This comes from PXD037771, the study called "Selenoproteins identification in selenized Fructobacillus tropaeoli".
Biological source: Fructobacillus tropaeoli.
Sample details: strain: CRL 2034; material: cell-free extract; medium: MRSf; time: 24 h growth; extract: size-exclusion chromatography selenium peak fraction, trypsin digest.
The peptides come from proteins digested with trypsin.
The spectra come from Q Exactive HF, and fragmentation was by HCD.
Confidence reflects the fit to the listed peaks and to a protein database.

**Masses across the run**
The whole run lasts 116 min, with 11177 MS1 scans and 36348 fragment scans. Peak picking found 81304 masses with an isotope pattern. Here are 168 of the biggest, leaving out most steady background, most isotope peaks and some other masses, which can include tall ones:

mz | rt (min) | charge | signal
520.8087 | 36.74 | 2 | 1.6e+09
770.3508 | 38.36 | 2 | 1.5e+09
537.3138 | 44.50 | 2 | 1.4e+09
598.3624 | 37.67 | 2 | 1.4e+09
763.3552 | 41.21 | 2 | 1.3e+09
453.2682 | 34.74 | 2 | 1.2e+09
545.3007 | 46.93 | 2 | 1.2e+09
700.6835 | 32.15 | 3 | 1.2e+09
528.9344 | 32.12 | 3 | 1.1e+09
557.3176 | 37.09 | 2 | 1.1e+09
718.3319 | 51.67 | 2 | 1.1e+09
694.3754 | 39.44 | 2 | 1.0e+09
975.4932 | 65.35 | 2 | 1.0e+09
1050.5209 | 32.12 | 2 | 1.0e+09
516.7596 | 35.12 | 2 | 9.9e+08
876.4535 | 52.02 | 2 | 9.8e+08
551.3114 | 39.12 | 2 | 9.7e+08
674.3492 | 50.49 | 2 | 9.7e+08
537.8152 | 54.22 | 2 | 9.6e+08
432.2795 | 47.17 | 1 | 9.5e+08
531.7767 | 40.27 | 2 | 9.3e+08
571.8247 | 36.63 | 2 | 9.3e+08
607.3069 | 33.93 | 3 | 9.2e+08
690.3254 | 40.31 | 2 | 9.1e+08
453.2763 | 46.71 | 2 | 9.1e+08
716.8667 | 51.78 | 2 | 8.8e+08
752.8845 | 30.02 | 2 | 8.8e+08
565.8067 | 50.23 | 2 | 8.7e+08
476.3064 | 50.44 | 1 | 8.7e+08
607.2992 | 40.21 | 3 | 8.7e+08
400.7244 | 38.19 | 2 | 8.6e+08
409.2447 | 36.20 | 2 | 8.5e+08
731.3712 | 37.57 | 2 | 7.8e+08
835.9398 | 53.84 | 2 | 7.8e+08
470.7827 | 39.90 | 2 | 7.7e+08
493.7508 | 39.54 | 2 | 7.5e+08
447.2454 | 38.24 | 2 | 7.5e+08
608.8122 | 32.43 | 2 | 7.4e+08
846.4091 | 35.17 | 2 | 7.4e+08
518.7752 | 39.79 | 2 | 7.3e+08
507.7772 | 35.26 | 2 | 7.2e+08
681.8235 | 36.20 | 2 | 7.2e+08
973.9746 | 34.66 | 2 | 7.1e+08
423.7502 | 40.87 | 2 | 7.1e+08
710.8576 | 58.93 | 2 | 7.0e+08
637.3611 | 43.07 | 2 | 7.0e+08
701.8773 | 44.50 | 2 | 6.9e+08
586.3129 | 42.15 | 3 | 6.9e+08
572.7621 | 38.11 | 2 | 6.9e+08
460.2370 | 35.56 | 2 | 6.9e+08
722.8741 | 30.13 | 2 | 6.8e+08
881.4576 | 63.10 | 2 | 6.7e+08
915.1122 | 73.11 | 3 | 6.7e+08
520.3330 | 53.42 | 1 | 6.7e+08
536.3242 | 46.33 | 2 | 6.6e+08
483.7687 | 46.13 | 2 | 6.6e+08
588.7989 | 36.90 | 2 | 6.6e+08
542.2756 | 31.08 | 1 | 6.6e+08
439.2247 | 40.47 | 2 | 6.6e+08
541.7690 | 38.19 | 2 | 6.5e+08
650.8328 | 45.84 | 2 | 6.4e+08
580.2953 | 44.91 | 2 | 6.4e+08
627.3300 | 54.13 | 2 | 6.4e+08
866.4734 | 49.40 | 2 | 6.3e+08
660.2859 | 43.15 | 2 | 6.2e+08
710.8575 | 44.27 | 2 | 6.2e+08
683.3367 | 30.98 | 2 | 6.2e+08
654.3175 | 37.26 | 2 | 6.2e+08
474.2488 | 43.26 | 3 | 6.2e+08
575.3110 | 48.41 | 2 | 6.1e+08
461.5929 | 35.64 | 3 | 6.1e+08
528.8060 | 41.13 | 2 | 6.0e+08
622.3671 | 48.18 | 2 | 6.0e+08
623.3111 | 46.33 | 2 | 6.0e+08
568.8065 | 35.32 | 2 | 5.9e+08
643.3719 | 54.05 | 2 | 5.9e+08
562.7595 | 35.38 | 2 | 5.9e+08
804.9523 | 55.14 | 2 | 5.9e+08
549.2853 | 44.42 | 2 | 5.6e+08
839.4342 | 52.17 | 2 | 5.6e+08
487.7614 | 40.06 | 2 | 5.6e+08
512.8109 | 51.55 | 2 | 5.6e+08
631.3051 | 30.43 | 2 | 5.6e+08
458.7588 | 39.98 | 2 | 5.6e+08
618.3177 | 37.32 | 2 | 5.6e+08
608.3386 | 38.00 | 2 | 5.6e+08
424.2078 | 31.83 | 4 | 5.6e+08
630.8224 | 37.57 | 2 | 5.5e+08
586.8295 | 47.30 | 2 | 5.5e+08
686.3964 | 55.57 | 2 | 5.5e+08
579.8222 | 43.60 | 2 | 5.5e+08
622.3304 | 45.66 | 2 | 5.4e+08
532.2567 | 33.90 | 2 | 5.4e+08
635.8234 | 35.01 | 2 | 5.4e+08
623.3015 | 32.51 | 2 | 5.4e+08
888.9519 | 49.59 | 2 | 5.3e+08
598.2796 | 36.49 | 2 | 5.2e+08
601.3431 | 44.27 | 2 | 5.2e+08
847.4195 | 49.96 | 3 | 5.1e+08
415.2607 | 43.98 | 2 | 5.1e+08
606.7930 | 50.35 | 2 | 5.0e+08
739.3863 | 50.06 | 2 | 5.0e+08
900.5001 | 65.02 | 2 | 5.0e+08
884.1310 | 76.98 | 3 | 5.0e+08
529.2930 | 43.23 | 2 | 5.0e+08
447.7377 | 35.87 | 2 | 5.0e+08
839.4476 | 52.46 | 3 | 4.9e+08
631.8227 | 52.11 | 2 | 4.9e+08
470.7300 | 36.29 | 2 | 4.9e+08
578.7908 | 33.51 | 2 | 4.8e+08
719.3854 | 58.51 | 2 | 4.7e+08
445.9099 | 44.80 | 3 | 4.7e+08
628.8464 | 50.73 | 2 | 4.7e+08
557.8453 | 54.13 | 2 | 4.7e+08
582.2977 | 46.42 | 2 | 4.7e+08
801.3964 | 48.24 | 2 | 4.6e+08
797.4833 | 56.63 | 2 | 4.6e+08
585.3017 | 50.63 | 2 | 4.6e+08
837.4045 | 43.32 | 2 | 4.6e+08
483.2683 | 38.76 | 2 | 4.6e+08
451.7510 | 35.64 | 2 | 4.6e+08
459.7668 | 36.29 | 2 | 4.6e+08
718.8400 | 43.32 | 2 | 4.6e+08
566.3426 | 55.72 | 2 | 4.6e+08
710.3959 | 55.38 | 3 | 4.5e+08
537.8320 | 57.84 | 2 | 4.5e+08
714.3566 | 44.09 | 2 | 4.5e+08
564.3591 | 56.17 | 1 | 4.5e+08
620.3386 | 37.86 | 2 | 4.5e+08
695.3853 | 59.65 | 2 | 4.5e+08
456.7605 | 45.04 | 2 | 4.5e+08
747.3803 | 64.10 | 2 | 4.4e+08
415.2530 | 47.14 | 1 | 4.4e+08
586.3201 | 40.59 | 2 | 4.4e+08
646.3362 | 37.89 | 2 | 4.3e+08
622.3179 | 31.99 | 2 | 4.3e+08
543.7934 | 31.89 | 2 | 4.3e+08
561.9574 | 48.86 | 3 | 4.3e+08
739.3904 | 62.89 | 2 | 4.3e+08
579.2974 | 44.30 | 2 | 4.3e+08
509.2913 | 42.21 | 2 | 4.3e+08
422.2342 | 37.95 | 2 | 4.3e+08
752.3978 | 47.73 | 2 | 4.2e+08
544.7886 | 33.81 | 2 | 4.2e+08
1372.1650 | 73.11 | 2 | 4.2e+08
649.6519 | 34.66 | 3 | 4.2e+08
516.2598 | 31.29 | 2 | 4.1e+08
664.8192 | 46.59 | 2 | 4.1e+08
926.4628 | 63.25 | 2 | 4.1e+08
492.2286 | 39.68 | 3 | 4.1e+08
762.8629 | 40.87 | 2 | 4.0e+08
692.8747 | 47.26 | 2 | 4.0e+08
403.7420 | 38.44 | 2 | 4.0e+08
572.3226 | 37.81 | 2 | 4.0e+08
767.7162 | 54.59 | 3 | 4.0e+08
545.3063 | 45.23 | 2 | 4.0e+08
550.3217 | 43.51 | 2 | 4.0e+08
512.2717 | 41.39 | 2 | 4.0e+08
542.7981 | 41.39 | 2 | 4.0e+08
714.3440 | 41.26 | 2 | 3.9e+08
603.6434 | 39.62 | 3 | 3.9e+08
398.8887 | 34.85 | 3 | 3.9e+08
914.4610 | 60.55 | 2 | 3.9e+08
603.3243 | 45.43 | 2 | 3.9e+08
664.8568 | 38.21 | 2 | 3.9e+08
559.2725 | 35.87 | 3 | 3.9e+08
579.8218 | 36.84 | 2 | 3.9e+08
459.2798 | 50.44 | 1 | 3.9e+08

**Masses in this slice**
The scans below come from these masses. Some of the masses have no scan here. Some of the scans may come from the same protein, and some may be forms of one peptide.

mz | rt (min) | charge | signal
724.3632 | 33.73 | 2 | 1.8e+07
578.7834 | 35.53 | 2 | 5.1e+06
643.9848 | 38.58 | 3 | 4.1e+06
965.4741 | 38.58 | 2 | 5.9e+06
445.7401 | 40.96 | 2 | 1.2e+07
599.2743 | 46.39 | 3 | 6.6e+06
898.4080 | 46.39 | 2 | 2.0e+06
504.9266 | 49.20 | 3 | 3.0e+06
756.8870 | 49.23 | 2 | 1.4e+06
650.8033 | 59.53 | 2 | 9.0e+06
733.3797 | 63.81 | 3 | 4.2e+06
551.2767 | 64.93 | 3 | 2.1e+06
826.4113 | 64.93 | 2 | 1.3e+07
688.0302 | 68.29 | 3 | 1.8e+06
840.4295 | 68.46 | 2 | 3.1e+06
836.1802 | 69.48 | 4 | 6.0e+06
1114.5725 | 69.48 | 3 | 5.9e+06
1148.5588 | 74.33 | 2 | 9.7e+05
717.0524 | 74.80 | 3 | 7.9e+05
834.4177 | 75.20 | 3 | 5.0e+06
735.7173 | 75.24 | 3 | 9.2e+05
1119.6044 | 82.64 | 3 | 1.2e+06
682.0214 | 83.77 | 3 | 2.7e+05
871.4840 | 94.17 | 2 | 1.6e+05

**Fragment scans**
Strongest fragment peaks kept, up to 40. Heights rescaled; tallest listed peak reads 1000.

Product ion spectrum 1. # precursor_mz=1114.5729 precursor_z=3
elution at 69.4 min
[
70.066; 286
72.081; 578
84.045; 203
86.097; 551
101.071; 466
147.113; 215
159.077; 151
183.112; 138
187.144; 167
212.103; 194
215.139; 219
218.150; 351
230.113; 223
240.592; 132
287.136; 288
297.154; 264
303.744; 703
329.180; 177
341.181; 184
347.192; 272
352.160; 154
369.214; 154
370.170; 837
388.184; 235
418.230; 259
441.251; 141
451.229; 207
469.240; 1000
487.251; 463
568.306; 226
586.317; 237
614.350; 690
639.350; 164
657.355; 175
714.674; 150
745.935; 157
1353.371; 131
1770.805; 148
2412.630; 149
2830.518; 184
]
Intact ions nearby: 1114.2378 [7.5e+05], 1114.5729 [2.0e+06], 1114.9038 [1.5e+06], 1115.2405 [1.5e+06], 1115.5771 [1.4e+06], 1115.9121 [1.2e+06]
Assignment: SAQTVVAAETMVQDDVTALTLGQPAQTPVAEAK at M+1, high, 90%
Protein: Outer membrane porin OmpC/OmpF/PhoE (OmpC) (R53137_KAKDMLNK_00054, A0ABN9YHZ1)
Peak annotations: 70.07: P immonium, 72.08: V immonium, 84.05: E-H2O immonium, 86.10: L/I immonium, 101.07: Q immonium, 147.11: y1, 159.08: b2, 187.14: LT-CO internal, 212.10: QT-H2O internal, 215.14: LT internal, 218.15: y2, 230.11: QT internal, 287.14: b3, 297.15: QPA internal, 329.18: y3-H2O, 347.19: y3, 369.21: TPVA internal, 370.17: b4-H2O, 388.18: b4, 418.23: y4, 469.24: b5-H2O, 487.25: b5, 568.31: b6-H2O, 586.32: b6, 614.35: y6, 639.35: b7-H2O, 657.36: b7

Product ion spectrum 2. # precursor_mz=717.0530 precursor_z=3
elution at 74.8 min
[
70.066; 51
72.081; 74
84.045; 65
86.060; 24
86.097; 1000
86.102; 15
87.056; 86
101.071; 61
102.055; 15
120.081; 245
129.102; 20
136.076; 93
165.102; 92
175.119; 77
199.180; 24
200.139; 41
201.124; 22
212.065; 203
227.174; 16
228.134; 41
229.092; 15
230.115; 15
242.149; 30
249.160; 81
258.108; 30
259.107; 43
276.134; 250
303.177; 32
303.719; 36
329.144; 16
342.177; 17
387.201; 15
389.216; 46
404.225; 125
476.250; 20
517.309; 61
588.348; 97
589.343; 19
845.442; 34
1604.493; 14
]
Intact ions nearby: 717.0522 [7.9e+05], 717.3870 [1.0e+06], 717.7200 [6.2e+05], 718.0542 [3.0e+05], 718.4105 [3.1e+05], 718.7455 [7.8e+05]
Assignment: FQISFNNLNLLQEALTQR, very high, 99%
Protein: Ribonuclease 3 (rnc, A0ABM9MRB0)
Peak annotations: 84.05: E-H2O immonium, 86.10: L/I immonium, 87.06: N immonium, 101.07: Q immonium, 102.06: E immonium, 120.08: F immonium, 175.12: y1, 199.18: LL-CO internal, 200.14: NL-CO internal, 201.12: IS internal, 227.17: LL internal, 228.13: NL internal, 229.09: NN internal, 230.12: TQ internal, 242.15: QI internal, 258.11: QE internal, 259.11: b2-NH3, 276.13: b2, 303.18: y2, 329.14: QEA internal, 342.18: NNL internal, 387.20: y3-NH3, 389.22: b3, 404.23: y3, 476.25: b4, 517.31: y4, 588.35: y5, 845.44: y7

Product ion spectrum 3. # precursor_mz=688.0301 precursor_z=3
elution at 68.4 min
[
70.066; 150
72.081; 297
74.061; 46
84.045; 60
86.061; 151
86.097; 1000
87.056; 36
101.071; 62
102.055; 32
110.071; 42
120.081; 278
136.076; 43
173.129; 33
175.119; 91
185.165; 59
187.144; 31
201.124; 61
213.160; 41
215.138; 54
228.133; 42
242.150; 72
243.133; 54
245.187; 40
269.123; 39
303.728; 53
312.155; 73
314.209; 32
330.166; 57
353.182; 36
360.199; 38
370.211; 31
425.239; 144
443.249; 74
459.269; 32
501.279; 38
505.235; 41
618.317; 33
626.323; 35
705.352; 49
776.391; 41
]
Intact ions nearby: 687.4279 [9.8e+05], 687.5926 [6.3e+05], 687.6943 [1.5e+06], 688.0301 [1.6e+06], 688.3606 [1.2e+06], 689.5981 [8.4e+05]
Assignment: QQLQQFLNATLASIQSDR at M+1, high, 85%; or another sequence or form, very low, 15%
Protein: Outer membrane porin OmpC/OmpF/PhoE (OmpC) (R53137_KAKDMLNK_00054, A0ABN9YHZ1)
Peak annotations: 74.06: T immonium, 84.05: Q-NH3 immonium, 86.10: L/I immonium, 87.06: N immonium, 101.07: a1, 120.08: F immonium, 173.13: SI-CO internal, 175.12: y1, 187.14: TL-CO internal, 201.12: SI internal, 215.14: TL internal, 228.13: LN internal, 242.15: QL internal, 353.18: y6 2+, 370.21: b3, 505.24: y4, 618.32: y5, 626.32: b5, 705.35: y6, 776.39: y7

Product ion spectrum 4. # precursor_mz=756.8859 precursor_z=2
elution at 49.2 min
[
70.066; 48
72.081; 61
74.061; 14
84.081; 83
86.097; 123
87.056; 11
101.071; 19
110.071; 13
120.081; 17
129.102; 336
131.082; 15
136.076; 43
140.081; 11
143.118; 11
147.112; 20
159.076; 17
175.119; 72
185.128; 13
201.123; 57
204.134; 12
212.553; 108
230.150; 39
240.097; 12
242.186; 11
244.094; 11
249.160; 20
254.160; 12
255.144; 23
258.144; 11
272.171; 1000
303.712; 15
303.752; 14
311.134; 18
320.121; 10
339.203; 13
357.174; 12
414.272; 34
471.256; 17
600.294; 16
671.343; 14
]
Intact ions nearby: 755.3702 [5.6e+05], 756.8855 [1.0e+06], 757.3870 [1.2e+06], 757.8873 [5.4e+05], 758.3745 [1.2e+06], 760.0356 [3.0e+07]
Assignment: DLKNELENAVDPR, high, 90%
Protein: Outer membrane porin OmpC/OmpF/PhoE (OmpC) (R53137_KAKDMLNK_00054, A0ABN9YHZ1)
Peak annotations: 70.07: P immonium, 72.08: V immonium, 84.08: K-NH3 immonium, 86.10: L/I immonium, 87.06: N immonium, 175.12: y1, 201.12: a2, 242.19: LK internal, 244.09: NE internal, 254.16: y2-H2O, 255.14: y2-NH3, 272.17: y2, 339.20: b3-H2O, 357.17: NEL internal, 471.26: b4, 600.29: b5, 671.34: y6

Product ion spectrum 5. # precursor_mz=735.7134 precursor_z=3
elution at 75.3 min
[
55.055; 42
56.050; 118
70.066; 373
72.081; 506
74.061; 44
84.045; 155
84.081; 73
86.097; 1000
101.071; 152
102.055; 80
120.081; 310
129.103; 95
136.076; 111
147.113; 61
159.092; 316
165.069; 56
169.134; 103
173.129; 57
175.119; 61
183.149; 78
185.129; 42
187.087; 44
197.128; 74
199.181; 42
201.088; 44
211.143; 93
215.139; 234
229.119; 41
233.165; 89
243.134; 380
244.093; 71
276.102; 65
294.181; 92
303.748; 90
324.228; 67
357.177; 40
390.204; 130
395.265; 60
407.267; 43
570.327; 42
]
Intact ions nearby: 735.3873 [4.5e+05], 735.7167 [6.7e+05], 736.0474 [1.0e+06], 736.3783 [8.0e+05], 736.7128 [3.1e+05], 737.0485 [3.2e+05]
Assignment: LEFLGDAIM[Oxidation]QATVTEYLFK, high, 90%
Protein: Ribonuclease 3 (rnc, A0ABM9MRB0)
Peak annotations: 72.08: V immonium, 74.06: y1 2+, 84.05: E-H2O immonium, 84.08: K-NH3 immonium, 86.10: L/I immonium, 101.07: Q immonium, 102.06: E immonium, 120.08: F immonium, 129.10: y1-H2O, 136.08: Y immonium, 147.11: y1, 185.13: AI internal, 215.14: a2, 243.13: b2, 244.09: GDA internal, 276.10: M[Oxidation]Q internal, 294.18: y2, 357.18: LGDA internal, 390.20: b3, 407.27: y3, 570.33: y4

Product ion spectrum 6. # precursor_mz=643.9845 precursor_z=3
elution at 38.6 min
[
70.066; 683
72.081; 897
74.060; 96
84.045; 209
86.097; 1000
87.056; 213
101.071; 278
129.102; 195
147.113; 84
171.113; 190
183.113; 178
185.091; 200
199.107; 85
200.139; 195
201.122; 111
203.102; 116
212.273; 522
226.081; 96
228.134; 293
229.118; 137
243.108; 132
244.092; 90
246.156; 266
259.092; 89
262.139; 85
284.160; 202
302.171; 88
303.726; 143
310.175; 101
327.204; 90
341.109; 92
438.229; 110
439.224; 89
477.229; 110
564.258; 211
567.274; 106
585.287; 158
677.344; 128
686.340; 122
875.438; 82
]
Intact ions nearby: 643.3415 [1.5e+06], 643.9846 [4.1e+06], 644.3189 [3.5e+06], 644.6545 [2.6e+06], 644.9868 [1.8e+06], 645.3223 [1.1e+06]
Assignment: QVVEEINQDPTLSSQDK, very high, 99%
Protein: Outer membrane porin OmpC/OmpF/PhoE (OmpC) (R53137_KAKDMLNK_00054, A0ABN9YHZ1)
Peak annotations: 70.07: P immonium, 72.08: V immonium, 74.06: y1 2+, 84.05: E-H2O immonium, 86.10: L/I immonium, 87.06: N immonium, 101.07: a1, 129.10: y1-H2O, 147.11: y1, 171.11: PT-CO internal, 183.11: LS-H2O internal, 199.11: PT internal, 200.14: a2, 201.12: LS internal, 228.13: b2, 229.12: VE internal, 243.11: NQ internal, 244.09: QD internal, 259.09: EE internal, 262.14: y2, 284.16: TLS-H2O internal, 302.17: TLS internal, 310.18: b3-NH3, 327.20: b3, 438.23: y8 2+, 439.22: b4-NH3, 477.23: y4, 564.26: y5, 567.27: b5-H2O, 585.29: b5, 677.34: y6, 875.44: y8

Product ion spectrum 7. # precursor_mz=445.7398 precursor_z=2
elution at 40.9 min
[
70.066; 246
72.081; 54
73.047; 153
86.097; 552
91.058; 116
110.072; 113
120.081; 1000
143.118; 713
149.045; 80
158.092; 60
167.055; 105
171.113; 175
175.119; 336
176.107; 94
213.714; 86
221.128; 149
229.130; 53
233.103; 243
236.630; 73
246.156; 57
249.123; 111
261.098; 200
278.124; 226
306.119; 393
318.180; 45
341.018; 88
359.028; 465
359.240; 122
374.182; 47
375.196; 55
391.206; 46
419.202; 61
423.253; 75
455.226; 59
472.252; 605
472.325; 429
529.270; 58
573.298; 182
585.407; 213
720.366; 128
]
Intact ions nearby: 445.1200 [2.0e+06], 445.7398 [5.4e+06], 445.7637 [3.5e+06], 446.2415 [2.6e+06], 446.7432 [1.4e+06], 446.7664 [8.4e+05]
Assignment: GLFTPAER, very high, 98%
Protein: Phosphopantetheine adenylyltransferase (coaD, A0A3F3H0F2)
Peak annotations: 70.07: P immonium, 86.10: L/I immonium, 120.08: F immonium, 143.12: a2, 158.09: y1-NH3, 171.11: b2, 175.12: y1, 221.13: FT-CO internal, 236.63: y4 2+, 249.12: FT internal, 318.18: b3, 375.20: y3, 455.23: y4-NH3, 472.25: y4, 573.30: y5, 720.37: y6

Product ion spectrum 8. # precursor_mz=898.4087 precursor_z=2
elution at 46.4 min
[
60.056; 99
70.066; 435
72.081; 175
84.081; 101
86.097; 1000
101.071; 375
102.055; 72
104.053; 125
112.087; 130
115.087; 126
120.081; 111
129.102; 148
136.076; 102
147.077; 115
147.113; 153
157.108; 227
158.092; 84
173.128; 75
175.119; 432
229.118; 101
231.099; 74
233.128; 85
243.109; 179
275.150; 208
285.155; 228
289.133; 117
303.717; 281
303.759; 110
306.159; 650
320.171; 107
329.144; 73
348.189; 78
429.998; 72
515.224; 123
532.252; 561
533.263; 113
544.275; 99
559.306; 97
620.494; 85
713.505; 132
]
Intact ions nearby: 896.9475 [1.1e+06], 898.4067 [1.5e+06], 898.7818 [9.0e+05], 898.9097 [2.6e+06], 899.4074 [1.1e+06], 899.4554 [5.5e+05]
Assignment: RYPDWDEGQLTEMR, high, 90%
Protein: Ribonuclease 3 (rnc, A0ABM9MRB0)
Peak annotations: 70.07: P immonium, 86.10: L/I immonium, 101.07: Q immonium, 102.06: E immonium, 104.05: M immonium, 112.09: R-NH3 immonium, 136.08: Y immonium, 157.11: y1-H2O, 158.09: y1-NH3, 175.12: y1, 231.10: TE internal, 289.13: y2-NH3, 306.16: y2, 320.17: b2, 515.22: b4-NH3, 532.25: b4

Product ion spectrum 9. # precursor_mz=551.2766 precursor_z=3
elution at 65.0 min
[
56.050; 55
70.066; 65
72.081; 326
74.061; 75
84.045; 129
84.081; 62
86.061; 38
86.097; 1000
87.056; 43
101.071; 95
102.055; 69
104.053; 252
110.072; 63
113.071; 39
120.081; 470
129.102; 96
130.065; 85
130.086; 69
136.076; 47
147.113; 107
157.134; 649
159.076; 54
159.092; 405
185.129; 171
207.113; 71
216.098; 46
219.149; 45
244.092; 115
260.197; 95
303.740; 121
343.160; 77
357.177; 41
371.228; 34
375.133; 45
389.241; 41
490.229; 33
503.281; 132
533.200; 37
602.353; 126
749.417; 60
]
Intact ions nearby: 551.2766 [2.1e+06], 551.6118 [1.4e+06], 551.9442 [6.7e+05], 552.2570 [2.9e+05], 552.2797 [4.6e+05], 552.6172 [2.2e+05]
Assignment: AITGMQDWFVNELK, very high, 99%
Protein: Outer membrane porin OmpC/OmpF/PhoE (OmpC) (R53137_KAKDMLNK_00054, A0ABN9YHZ1)
Peak annotations: 72.08: V immonium, 74.06: y1 2+, 84.05: E-H2O immonium, 84.08: K-NH3 immonium, 86.10: L/I immonium, 87.06: N immonium, 101.07: Q immonium, 102.06: E immonium, 104.05: M immonium, 120.08: F immonium, 129.10: y1-H2O, 130.09: y1-NH3, 147.11: y1, 157.13: a2, 159.08: TG internal, 159.09: W immonium, 185.13: b2, 216.10: QD-CO internal, 244.09: QD internal, 260.20: y2, 343.16: VNE internal, 357.18: NEL internal, 371.23: y3-H2O, 375.13: MQD internal, 389.24: y3, 490.23: FVNE internal, 503.28: y4, 602.35: y5, 749.42: y6

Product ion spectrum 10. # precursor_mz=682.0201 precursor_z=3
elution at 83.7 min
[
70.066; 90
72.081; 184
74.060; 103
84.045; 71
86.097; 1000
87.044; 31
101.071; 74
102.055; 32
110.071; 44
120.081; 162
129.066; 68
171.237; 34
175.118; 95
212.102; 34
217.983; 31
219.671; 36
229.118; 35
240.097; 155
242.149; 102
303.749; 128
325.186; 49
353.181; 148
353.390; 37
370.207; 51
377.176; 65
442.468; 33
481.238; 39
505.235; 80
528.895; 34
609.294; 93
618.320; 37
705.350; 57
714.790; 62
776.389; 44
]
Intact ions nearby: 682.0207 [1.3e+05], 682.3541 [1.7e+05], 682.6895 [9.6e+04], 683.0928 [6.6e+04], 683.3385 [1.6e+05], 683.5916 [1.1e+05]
Assignment: [Gln->pyro-Glu]-QQLQQFLNATLASIQSDR, very high, 99%
Protein: Outer membrane porin OmpC/OmpF/PhoE (OmpC) (R53137_KAKDMLNK_00054, A0ABN9YHZ1)
Peak annotations: 74.06: T immonium, 84.05: a1, 86.10: L/I immonium, 101.07: Q immonium, 120.08: F immonium, 175.12: y1, 212.10: a2, 240.10: b2, 242.15: QL internal, 325.19: a3, 353.18: b3, 370.21: QLQ internal, 377.18: y3, 481.24: b4, 505.24: y4, 609.29: b5, 618.32: y5, 705.35: y6, 776.39: y7

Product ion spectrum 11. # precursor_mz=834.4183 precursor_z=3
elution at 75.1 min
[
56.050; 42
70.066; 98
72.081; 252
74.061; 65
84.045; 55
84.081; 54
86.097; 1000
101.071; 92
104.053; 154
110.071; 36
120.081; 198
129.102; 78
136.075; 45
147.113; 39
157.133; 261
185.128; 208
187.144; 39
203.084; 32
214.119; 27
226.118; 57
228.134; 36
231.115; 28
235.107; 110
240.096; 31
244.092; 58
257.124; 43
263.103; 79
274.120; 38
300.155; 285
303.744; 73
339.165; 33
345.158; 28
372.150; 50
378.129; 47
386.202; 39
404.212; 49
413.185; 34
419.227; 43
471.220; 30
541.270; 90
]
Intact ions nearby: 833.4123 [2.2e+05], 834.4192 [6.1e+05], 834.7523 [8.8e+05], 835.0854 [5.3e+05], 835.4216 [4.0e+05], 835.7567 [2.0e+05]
Assignment: LADFDQQVMAAAATLVDSIHQEK, low, 60%; or another sequence or form, low, 40%
Protein: Outer membrane porin OmpC/OmpF/PhoE (OmpC) (R53137_KAKDMLNK_00054, A0ABN9YHZ1), if the peptide is right
Peak annotations: 72.08: V immonium, 74.06: y1 2+, 84.05: E-H2O immonium, 84.08: K-NH3 immonium, 86.10: L/I immonium, 101.07: Q immonium, 104.05: M immonium, 110.07: H immonium, 120.08: F immonium, 129.10: y1-H2O, 147.11: y1, 157.13: a2, 185.13: b2, 203.08: MA internal, 214.12: AAA internal, 228.13: QV internal, 231.12: VM internal, 235.11: DF-CO internal, 244.09: DQ internal, 257.12: QQ internal, 263.10: DF internal, 274.12: MAA internal, 300.16: b3, 345.16: MAAA internal, 372.15: DQQ internal, 378.13: DFD internal, 386.20: y3-H2O, 404.21: y3, 471.22: DQQV internal, 541.27: y4

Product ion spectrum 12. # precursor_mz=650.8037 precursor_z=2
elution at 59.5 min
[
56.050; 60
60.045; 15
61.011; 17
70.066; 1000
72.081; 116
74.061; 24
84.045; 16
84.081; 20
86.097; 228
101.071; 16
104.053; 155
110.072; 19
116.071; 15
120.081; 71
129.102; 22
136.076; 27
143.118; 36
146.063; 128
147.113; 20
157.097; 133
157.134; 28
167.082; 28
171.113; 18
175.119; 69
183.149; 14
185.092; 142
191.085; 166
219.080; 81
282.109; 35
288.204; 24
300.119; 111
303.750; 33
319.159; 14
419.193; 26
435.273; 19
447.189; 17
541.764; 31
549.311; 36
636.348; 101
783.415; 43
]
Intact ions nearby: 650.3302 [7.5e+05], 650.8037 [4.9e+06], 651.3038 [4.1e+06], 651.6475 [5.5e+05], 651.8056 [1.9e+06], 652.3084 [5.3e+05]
Assignment: MSPSDFSNFLR, very high, 99%
Protein: Ribonuclease 3 (rnc, A0ABM9MRB0)
Peak annotations: 60.05: S immonium, 70.07: P immonium, 86.10: L/I immonium, 104.05: M immonium, 120.08: F immonium, 157.10: SP-CO internal, 167.08: SP-H2O internal, 175.12: y1, 185.09: SP internal, 191.09: a2, 219.08: b2, 282.11: PSD-H2O internal, 288.20: y2, 300.12: PSD internal, 435.27: y3, 447.19: PSDF internal, 541.76: y9 2+, 549.31: y4, 636.35: y5, 783.42: y6

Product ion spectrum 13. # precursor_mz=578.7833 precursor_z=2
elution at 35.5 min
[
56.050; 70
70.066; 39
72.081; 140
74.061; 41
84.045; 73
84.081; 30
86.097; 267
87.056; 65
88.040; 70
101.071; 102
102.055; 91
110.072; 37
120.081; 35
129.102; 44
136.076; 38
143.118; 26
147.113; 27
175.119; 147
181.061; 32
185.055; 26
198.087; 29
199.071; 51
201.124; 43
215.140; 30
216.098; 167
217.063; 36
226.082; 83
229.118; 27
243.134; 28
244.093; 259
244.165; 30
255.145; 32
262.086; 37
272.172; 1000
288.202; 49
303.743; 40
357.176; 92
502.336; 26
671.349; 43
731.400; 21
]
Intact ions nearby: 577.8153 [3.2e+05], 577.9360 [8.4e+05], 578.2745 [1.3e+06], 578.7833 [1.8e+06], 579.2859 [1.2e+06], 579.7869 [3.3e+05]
Against scan 4, this peptide measures about 356.21 Da lighter. Recurring here: that scan's y1, y2 and y6. Shifted by that mass: that scan's b5 to 244.09 (b2 here).
Assignment: NELENAVDPR, very high, 99%
Protein: Outer membrane porin OmpC/OmpF/PhoE (OmpC) (R53137_KAKDMLNK_00054, A0ABN9YHZ1)
Peak annotations: 70.07: P immonium, 72.08: V immonium, 84.05: E-H2O immonium, 86.10: L/I immonium, 87.06: a1, 88.04: D immonium, 102.06: E immonium, 175.12: y1, 215.14: EL-CO internal, 216.10: a2, 226.08: b2-H2O, 243.13: EL internal, 244.09: b2, 255.15: y2-NH3, 272.17: y2, 357.18: b3, 671.35: y6

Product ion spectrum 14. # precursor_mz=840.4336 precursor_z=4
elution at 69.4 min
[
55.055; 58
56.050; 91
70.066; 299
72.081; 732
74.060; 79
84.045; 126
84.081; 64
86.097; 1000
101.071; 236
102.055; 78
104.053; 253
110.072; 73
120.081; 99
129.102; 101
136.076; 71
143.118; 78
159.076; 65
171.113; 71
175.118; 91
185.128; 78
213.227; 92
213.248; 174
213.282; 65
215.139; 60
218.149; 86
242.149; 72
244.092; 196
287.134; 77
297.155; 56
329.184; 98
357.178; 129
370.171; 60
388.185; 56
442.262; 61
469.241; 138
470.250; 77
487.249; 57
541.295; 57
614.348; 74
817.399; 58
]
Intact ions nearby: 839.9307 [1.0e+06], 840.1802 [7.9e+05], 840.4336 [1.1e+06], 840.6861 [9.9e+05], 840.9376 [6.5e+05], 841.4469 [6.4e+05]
Assignment: SAQTVVAAETM[Oxidation]VQDDVTALTLGQPAQTPVAEAK at M+2, low, 60%; or another sequence or form, low, 40%
Protein: Outer membrane porin OmpC/OmpF/PhoE (OmpC) (R53137_KAKDMLNK_00054, A0ABN9YHZ1), if the peptide is right
Peak annotations: 70.07: P immonium, 72.08: V immonium, 74.06: y1 2+, 84.05: E-H2O immonium, 84.08: K-NH3 immonium, 86.10: L/I immonium, 101.07: Q immonium, 102.06: E immonium, 104.05: M immonium, 129.10: y1-H2O, 143.12: VA-CO internal, 159.08: b2, 171.11: VA internal, 185.13: AL internal, 215.14: LT internal, 218.15: y2, 242.15: VAA internal, 244.09: QD internal, 287.13: b3, 297.16: QPA internal, 329.18: y3-H2O, 370.17: b4-H2O, 388.19: b4, 469.24: b5-H2O, 487.25: b5, 614.35: y6

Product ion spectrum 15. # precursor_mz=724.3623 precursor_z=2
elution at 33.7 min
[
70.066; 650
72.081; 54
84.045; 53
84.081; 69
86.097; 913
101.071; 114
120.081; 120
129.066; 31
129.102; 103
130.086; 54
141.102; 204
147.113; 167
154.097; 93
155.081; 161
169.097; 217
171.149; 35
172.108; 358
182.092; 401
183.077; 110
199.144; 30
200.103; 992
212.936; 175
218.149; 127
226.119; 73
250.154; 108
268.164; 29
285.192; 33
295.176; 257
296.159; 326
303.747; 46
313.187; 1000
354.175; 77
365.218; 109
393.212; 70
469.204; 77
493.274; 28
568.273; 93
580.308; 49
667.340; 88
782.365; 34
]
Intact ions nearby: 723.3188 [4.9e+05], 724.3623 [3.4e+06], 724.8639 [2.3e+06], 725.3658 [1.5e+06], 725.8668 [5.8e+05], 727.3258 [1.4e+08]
Assignment: QALPAGQDSSQFAK, very high, 99%
Protein: Outer membrane porin OmpC/OmpF/PhoE (OmpC) (R53137_KAKDMLNK_00054, A0ABN9YHZ1)
Peak annotations: 70.07: P immonium, 84.05: Q-NH3 immonium, 84.08: K-NH3 immonium, 86.10: L/I immonium, 101.07: a1, 120.08: F immonium, 129.07: AG internal, 129.10: y1-H2O, 130.09: y1-NH3, 141.10: PA-CO internal, 147.11: y1, 169.10: PA internal, 172.11: a2, 182.09: b2-H2O, 183.08: b2-NH3, 200.10: b2, 218.15: y2, 226.12: PAG internal, 285.19: a3, 295.18: b3-H2O, 296.16: b3-NH3, 313.19: b3, 354.18: PAGQ internal, 365.22: y3, 393.21: b4-NH3, 469.20: PAGQD internal, 493.27: y4, 568.27: y11 2+, 580.31: y5, 667.34: y6, 782.37: y7

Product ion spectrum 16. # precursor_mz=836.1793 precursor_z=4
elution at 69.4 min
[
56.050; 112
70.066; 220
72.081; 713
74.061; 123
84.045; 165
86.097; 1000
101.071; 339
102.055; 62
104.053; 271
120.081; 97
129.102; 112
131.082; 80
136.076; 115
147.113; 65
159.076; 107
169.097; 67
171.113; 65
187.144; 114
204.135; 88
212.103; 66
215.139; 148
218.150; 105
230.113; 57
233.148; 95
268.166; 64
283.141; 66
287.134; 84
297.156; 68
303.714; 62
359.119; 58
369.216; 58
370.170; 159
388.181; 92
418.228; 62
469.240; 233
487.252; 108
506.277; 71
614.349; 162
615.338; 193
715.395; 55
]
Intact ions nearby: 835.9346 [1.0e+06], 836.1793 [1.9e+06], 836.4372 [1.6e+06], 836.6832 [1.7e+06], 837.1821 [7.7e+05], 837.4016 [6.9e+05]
Assignment: SAQTVVAAETMVQDDVTALTLGQPAQTPVAEAK at M+1, high, 90%
Protein: Outer membrane porin OmpC/OmpF/PhoE (OmpC) (R53137_KAKDMLNK_00054, A0ABN9YHZ1)
Peak annotations: 70.07: P immonium, 72.08: V immonium, 74.06: y1 2+, 84.05: E-H2O immonium, 86.10: L/I immonium, 101.07: Q immonium, 102.06: E immonium, 104.05: M immonium, 129.10: y1-H2O, 131.08: a2, 147.11: y1, 159.08: b2, 169.10: PA internal, 171.11: VA internal, 187.14: LT-CO internal, 212.10: QT-H2O internal, 215.14: LT internal, 218.15: y2, 230.11: QT internal, 268.17: PVA internal, 283.14: GQP internal, 287.13: b3, 297.16: QPA internal, 359.12: QDD internal, 369.22: TPVA internal, 370.17: b4-H2O, 388.18: b4, 418.23: y4, 469.24: b5-H2O, 487.25: b5, 506.28: y10 2+, 614.35: y6, 715.40: y7

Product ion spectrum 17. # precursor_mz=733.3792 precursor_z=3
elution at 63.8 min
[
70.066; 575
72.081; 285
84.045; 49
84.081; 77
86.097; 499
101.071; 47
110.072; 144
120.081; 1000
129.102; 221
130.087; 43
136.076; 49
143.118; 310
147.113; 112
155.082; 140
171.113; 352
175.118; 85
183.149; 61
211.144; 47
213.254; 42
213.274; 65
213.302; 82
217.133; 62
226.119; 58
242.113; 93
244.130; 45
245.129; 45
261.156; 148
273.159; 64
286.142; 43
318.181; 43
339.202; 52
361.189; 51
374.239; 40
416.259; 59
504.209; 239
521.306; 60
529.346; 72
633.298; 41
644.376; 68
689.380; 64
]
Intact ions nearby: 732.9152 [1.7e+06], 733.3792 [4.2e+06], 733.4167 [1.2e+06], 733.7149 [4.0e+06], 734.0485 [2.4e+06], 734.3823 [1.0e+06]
Assignment: AVFPGSFDPLTN[Deamidated]GHLDIIQR, moderate, 70%; or another sequence or form, very low, 30%
Protein: Phosphopantetheine adenylyltransferase (coaD, A0A3F3H0F2), if the peptide is right
Peak annotations: 70.07: P immonium, 72.08: V immonium, 84.05: Q-NH3 immonium, 86.10: L/I immonium, 101.07: Q immonium, 110.07: H immonium, 120.08: F immonium, 143.12: a2, 155.08: PG internal, 171.11: b2, 175.12: y1, 183.15: PL-CO internal, 211.14: PL internal, 217.13: FP-CO internal, 242.11: PGS internal, 245.13: FP internal, 318.18: b3, 416.26: y3, 504.21: PGSFD internal, 529.35: y4, 644.38: y5, 689.38: y12 2+

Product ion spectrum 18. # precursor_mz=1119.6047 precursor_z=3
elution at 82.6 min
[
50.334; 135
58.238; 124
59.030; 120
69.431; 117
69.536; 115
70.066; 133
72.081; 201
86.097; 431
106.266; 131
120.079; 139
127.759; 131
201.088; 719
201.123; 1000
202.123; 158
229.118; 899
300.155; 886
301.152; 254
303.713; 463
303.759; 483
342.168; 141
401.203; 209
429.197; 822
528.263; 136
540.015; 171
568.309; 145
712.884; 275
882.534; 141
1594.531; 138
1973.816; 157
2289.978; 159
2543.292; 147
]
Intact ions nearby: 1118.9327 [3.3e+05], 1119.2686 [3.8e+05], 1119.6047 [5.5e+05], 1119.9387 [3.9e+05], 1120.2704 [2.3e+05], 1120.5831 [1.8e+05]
Assignment: DIAEVNSVLAGVETVLLLAKPENQNVSSSMVK at M+2, low, 55%; or another sequence or form, low, 45%
Protein: Phosphopantetheine adenylyltransferase (coaD, A0A3F3H0F2), if the peptide is right
Peak annotations: 70.07: P immonium, 72.08: V immonium, 86.10: L/I immonium, 201.09: AE internal, 201.12: a2, 229.12: b2, 300.16: b3, 301.15: VNS internal, 401.20: a4, 429.20: b4, 528.26: b5

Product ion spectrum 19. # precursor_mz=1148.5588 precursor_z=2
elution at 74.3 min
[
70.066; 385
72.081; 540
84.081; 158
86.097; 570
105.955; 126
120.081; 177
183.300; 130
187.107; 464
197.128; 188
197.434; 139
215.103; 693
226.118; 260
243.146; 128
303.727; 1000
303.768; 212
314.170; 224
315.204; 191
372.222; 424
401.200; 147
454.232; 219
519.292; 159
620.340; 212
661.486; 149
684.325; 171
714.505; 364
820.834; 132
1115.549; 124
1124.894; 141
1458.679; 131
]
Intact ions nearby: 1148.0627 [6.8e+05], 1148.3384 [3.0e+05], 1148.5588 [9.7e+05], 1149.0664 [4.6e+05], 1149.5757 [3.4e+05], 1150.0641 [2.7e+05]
Assignment: DVVSAETMVEDDVTALTFGPAK at M+1, high, 90%
Protein: Outer membrane porin OmpC/OmpF/PhoE (OmpC) (R53137_KAKDMLNK_00054, A0ABN9YHZ1)
Peak annotations: 70.07: P immonium, 72.08: V immonium, 84.08: K-NH3 immonium, 86.10: L/I immonium, 120.08: F immonium, 187.11: a2, 215.10: b2, 226.12: GPA internal, 314.17: b3, 315.20: y3, 372.22: y4, 401.20: b4, 454.23: b5-H2O, 519.29: y5, 620.34: y6, 684.33: b7-H2O

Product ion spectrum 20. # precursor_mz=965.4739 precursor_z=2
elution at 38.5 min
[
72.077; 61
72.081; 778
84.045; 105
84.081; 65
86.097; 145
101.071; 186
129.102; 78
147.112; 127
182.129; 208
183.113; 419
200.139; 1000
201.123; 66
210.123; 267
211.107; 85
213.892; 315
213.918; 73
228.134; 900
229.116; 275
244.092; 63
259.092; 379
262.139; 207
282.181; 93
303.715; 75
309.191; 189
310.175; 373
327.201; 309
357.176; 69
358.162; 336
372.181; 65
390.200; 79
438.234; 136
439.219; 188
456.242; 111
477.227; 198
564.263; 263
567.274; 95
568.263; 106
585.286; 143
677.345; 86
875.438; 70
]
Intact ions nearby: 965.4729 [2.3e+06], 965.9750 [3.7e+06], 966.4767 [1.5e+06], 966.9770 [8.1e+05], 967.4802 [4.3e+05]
The same neutral mass as scan 6, at another charge and at about the same time. Shared peaks include scan 6's b3, b5, y1, y2, y4, y5, y6 and y8.
Assignment: QVVEEINQDPTLSSQDK, very high, 99%
Protein: Outer membrane porin OmpC/OmpF/PhoE (OmpC) (R53137_KAKDMLNK_00054, A0ABN9YHZ1)
Peak annotations: 72.08: V immonium, 84.05: E-H2O immonium, 84.08: K-NH3 immonium, 86.10: L/I immonium, 101.07: a1, 129.10: y1-H2O, 147.11: y1, 183.11: LS-H2O internal, 200.14: a2, 201.12: LS internal, 210.12: b2-H2O, 211.11: b2-NH3, 228.13: b2, 229.12: VE internal, 244.09: QD internal, 259.09: EE internal, 262.14: y2, 309.19: b3-H2O, 310.18: b3-NH3, 327.20: b3, 357.18: EIN internal, 358.16: VEE internal, 372.18: y3-H2O, 390.20: y3, 439.22: b4-NH3, 456.24: b4, 477.23: y4, 564.26: y5, 567.27: b5-H2O, 568.26: b5-NH3, 585.29: b5, 677.35: y6, 875.44: y8

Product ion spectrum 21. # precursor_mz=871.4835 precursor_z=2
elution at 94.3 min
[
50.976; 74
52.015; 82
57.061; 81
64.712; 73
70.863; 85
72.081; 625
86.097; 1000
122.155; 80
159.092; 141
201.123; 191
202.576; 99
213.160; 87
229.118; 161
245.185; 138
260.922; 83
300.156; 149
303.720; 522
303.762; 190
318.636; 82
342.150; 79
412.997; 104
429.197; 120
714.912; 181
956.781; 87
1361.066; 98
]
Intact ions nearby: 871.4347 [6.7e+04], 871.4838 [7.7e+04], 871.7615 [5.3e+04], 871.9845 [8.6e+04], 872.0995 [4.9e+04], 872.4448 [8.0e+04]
Assignment: DIAEVNSVLAGVETVLL, moderate, 80%; or another sequence or form, very low, 20%
Protein: Phosphopantetheine adenylyltransferase (coaD, A0A3F3H0F2), if the peptide is right
Peak annotations: 72.08: V immonium, 86.10: L/I immonium, 201.12: a2, 213.16: VL internal, 229.12: b2, 245.19: y2, 300.16: b3, 429.20: b4

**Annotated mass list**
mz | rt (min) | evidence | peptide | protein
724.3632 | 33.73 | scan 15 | QALPAGQDSSQFAK | Outer membrane porin OmpC/OmpF/PhoE (OmpC) (A0ABN9YHZ1)
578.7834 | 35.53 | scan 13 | NELENAVDPR | Outer membrane porin OmpC/OmpF/PhoE (OmpC) (A0ABN9YHZ1)
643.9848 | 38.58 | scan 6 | QVVEEINQDPTLSSQDK | Outer membrane porin OmpC/OmpF/PhoE (OmpC) (A0ABN9YHZ1)
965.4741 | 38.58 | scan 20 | QVVEEINQDPTLSSQDK | Outer membrane porin OmpC/OmpF/PhoE (OmpC) (A0ABN9YHZ1)
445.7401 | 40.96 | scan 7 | GLFTPAER | coaD
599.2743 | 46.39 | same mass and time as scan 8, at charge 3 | RYPDWDEGQLTEMR | rnc
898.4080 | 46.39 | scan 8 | RYPDWDEGQLTEMR | rnc
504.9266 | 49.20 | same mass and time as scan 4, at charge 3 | DLKNELENAVDPR | Outer membrane porin OmpC/OmpF/PhoE (OmpC) (A0ABN9YHZ1)
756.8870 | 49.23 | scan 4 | DLKNELENAVDPR | Outer membrane porin OmpC/OmpF/PhoE (OmpC) (A0ABN9YHZ1)
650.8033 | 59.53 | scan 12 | MSPSDFSNFLR | rnc
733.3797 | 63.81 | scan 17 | AVFPGSFDPLTN[Deamidated]GHLDIIQR (uncertain) | coaD, if the peptide is right
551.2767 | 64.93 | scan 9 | AITGMQDWFVNELK | Outer membrane porin OmpC/OmpF/PhoE (OmpC) (A0ABN9YHZ1)
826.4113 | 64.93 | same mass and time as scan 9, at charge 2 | AITGMQDWFVNELK | Outer membrane porin OmpC/OmpF/PhoE (OmpC) (A0ABN9YHZ1)
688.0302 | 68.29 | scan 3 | QQLQQFLNATLASIQSDR at M+1 | Outer membrane porin OmpC/OmpF/PhoE (OmpC) (A0ABN9YHZ1)
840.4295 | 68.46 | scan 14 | SAQTVVAAETM[Oxidation]VQDDVTALTLGQPAQTPVAEAK at M+2 (uncertain) | Outer membrane porin OmpC/OmpF/PhoE (OmpC) (A0ABN9YHZ1), if the peptide is right
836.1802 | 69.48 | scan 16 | SAQTVVAAETMVQDDVTALTLGQPAQTPVAEAK at M+1 | Outer membrane porin OmpC/OmpF/PhoE (OmpC) (A0ABN9YHZ1)
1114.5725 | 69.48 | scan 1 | SAQTVVAAETMVQDDVTALTLGQPAQTPVAEAK at M+1 | Outer membrane porin OmpC/OmpF/PhoE (OmpC) (A0ABN9YHZ1)
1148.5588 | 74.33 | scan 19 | DVVSAETMVEDDVTALTFGPAK at M+1 | Outer membrane porin OmpC/OmpF/PhoE (OmpC) (A0ABN9YHZ1)
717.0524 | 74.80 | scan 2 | FQISFNNLNLLQEALTQR | rnc
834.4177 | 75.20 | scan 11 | LADFDQQVMAAAATLVDSIHQEK (uncertain) | Outer membrane porin OmpC/OmpF/PhoE (OmpC) (A0ABN9YHZ1), if the peptide is right
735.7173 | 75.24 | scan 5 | LEFLGDAIM[Oxidation]QATVTEYLFK | rnc
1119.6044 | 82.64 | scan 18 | DIAEVNSVLAGVETVLLLAKPENQNVSSSMVK at M+2 (uncertain) | coaD, if the peptide is right
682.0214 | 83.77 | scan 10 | [Gln->pyro-Glu]-QQLQQFLNATLASIQSDR | Outer membrane porin OmpC/OmpF/PhoE (OmpC) (A0ABN9YHZ1)
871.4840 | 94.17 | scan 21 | DIAEVNSVLAGVETVLL (uncertain) | coaD, if the peptide is right

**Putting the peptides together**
- Scans 1, 3, 4, 6, 9, 10, 13, 15, 16, 19 and 20: 8 peptides of Outer membrane porin OmpC/OmpF/PhoE (OmpC) (R53137_KAKDMLNK_00054, A0ABN9YHZ1). These scans cover residues 61-107, 306-318, 560-581, 670-687, 759-775 and 883-896 of its 1186 residues. Scans 11 and 14 may belong here too.
- Scans 2, 5, 8 and 12: 4 peptides of Ribonuclease 3 (rnc, A0ABM9MRB0). These scans cover residues 1-11, 14-31 and 48-80 of its 233 residues.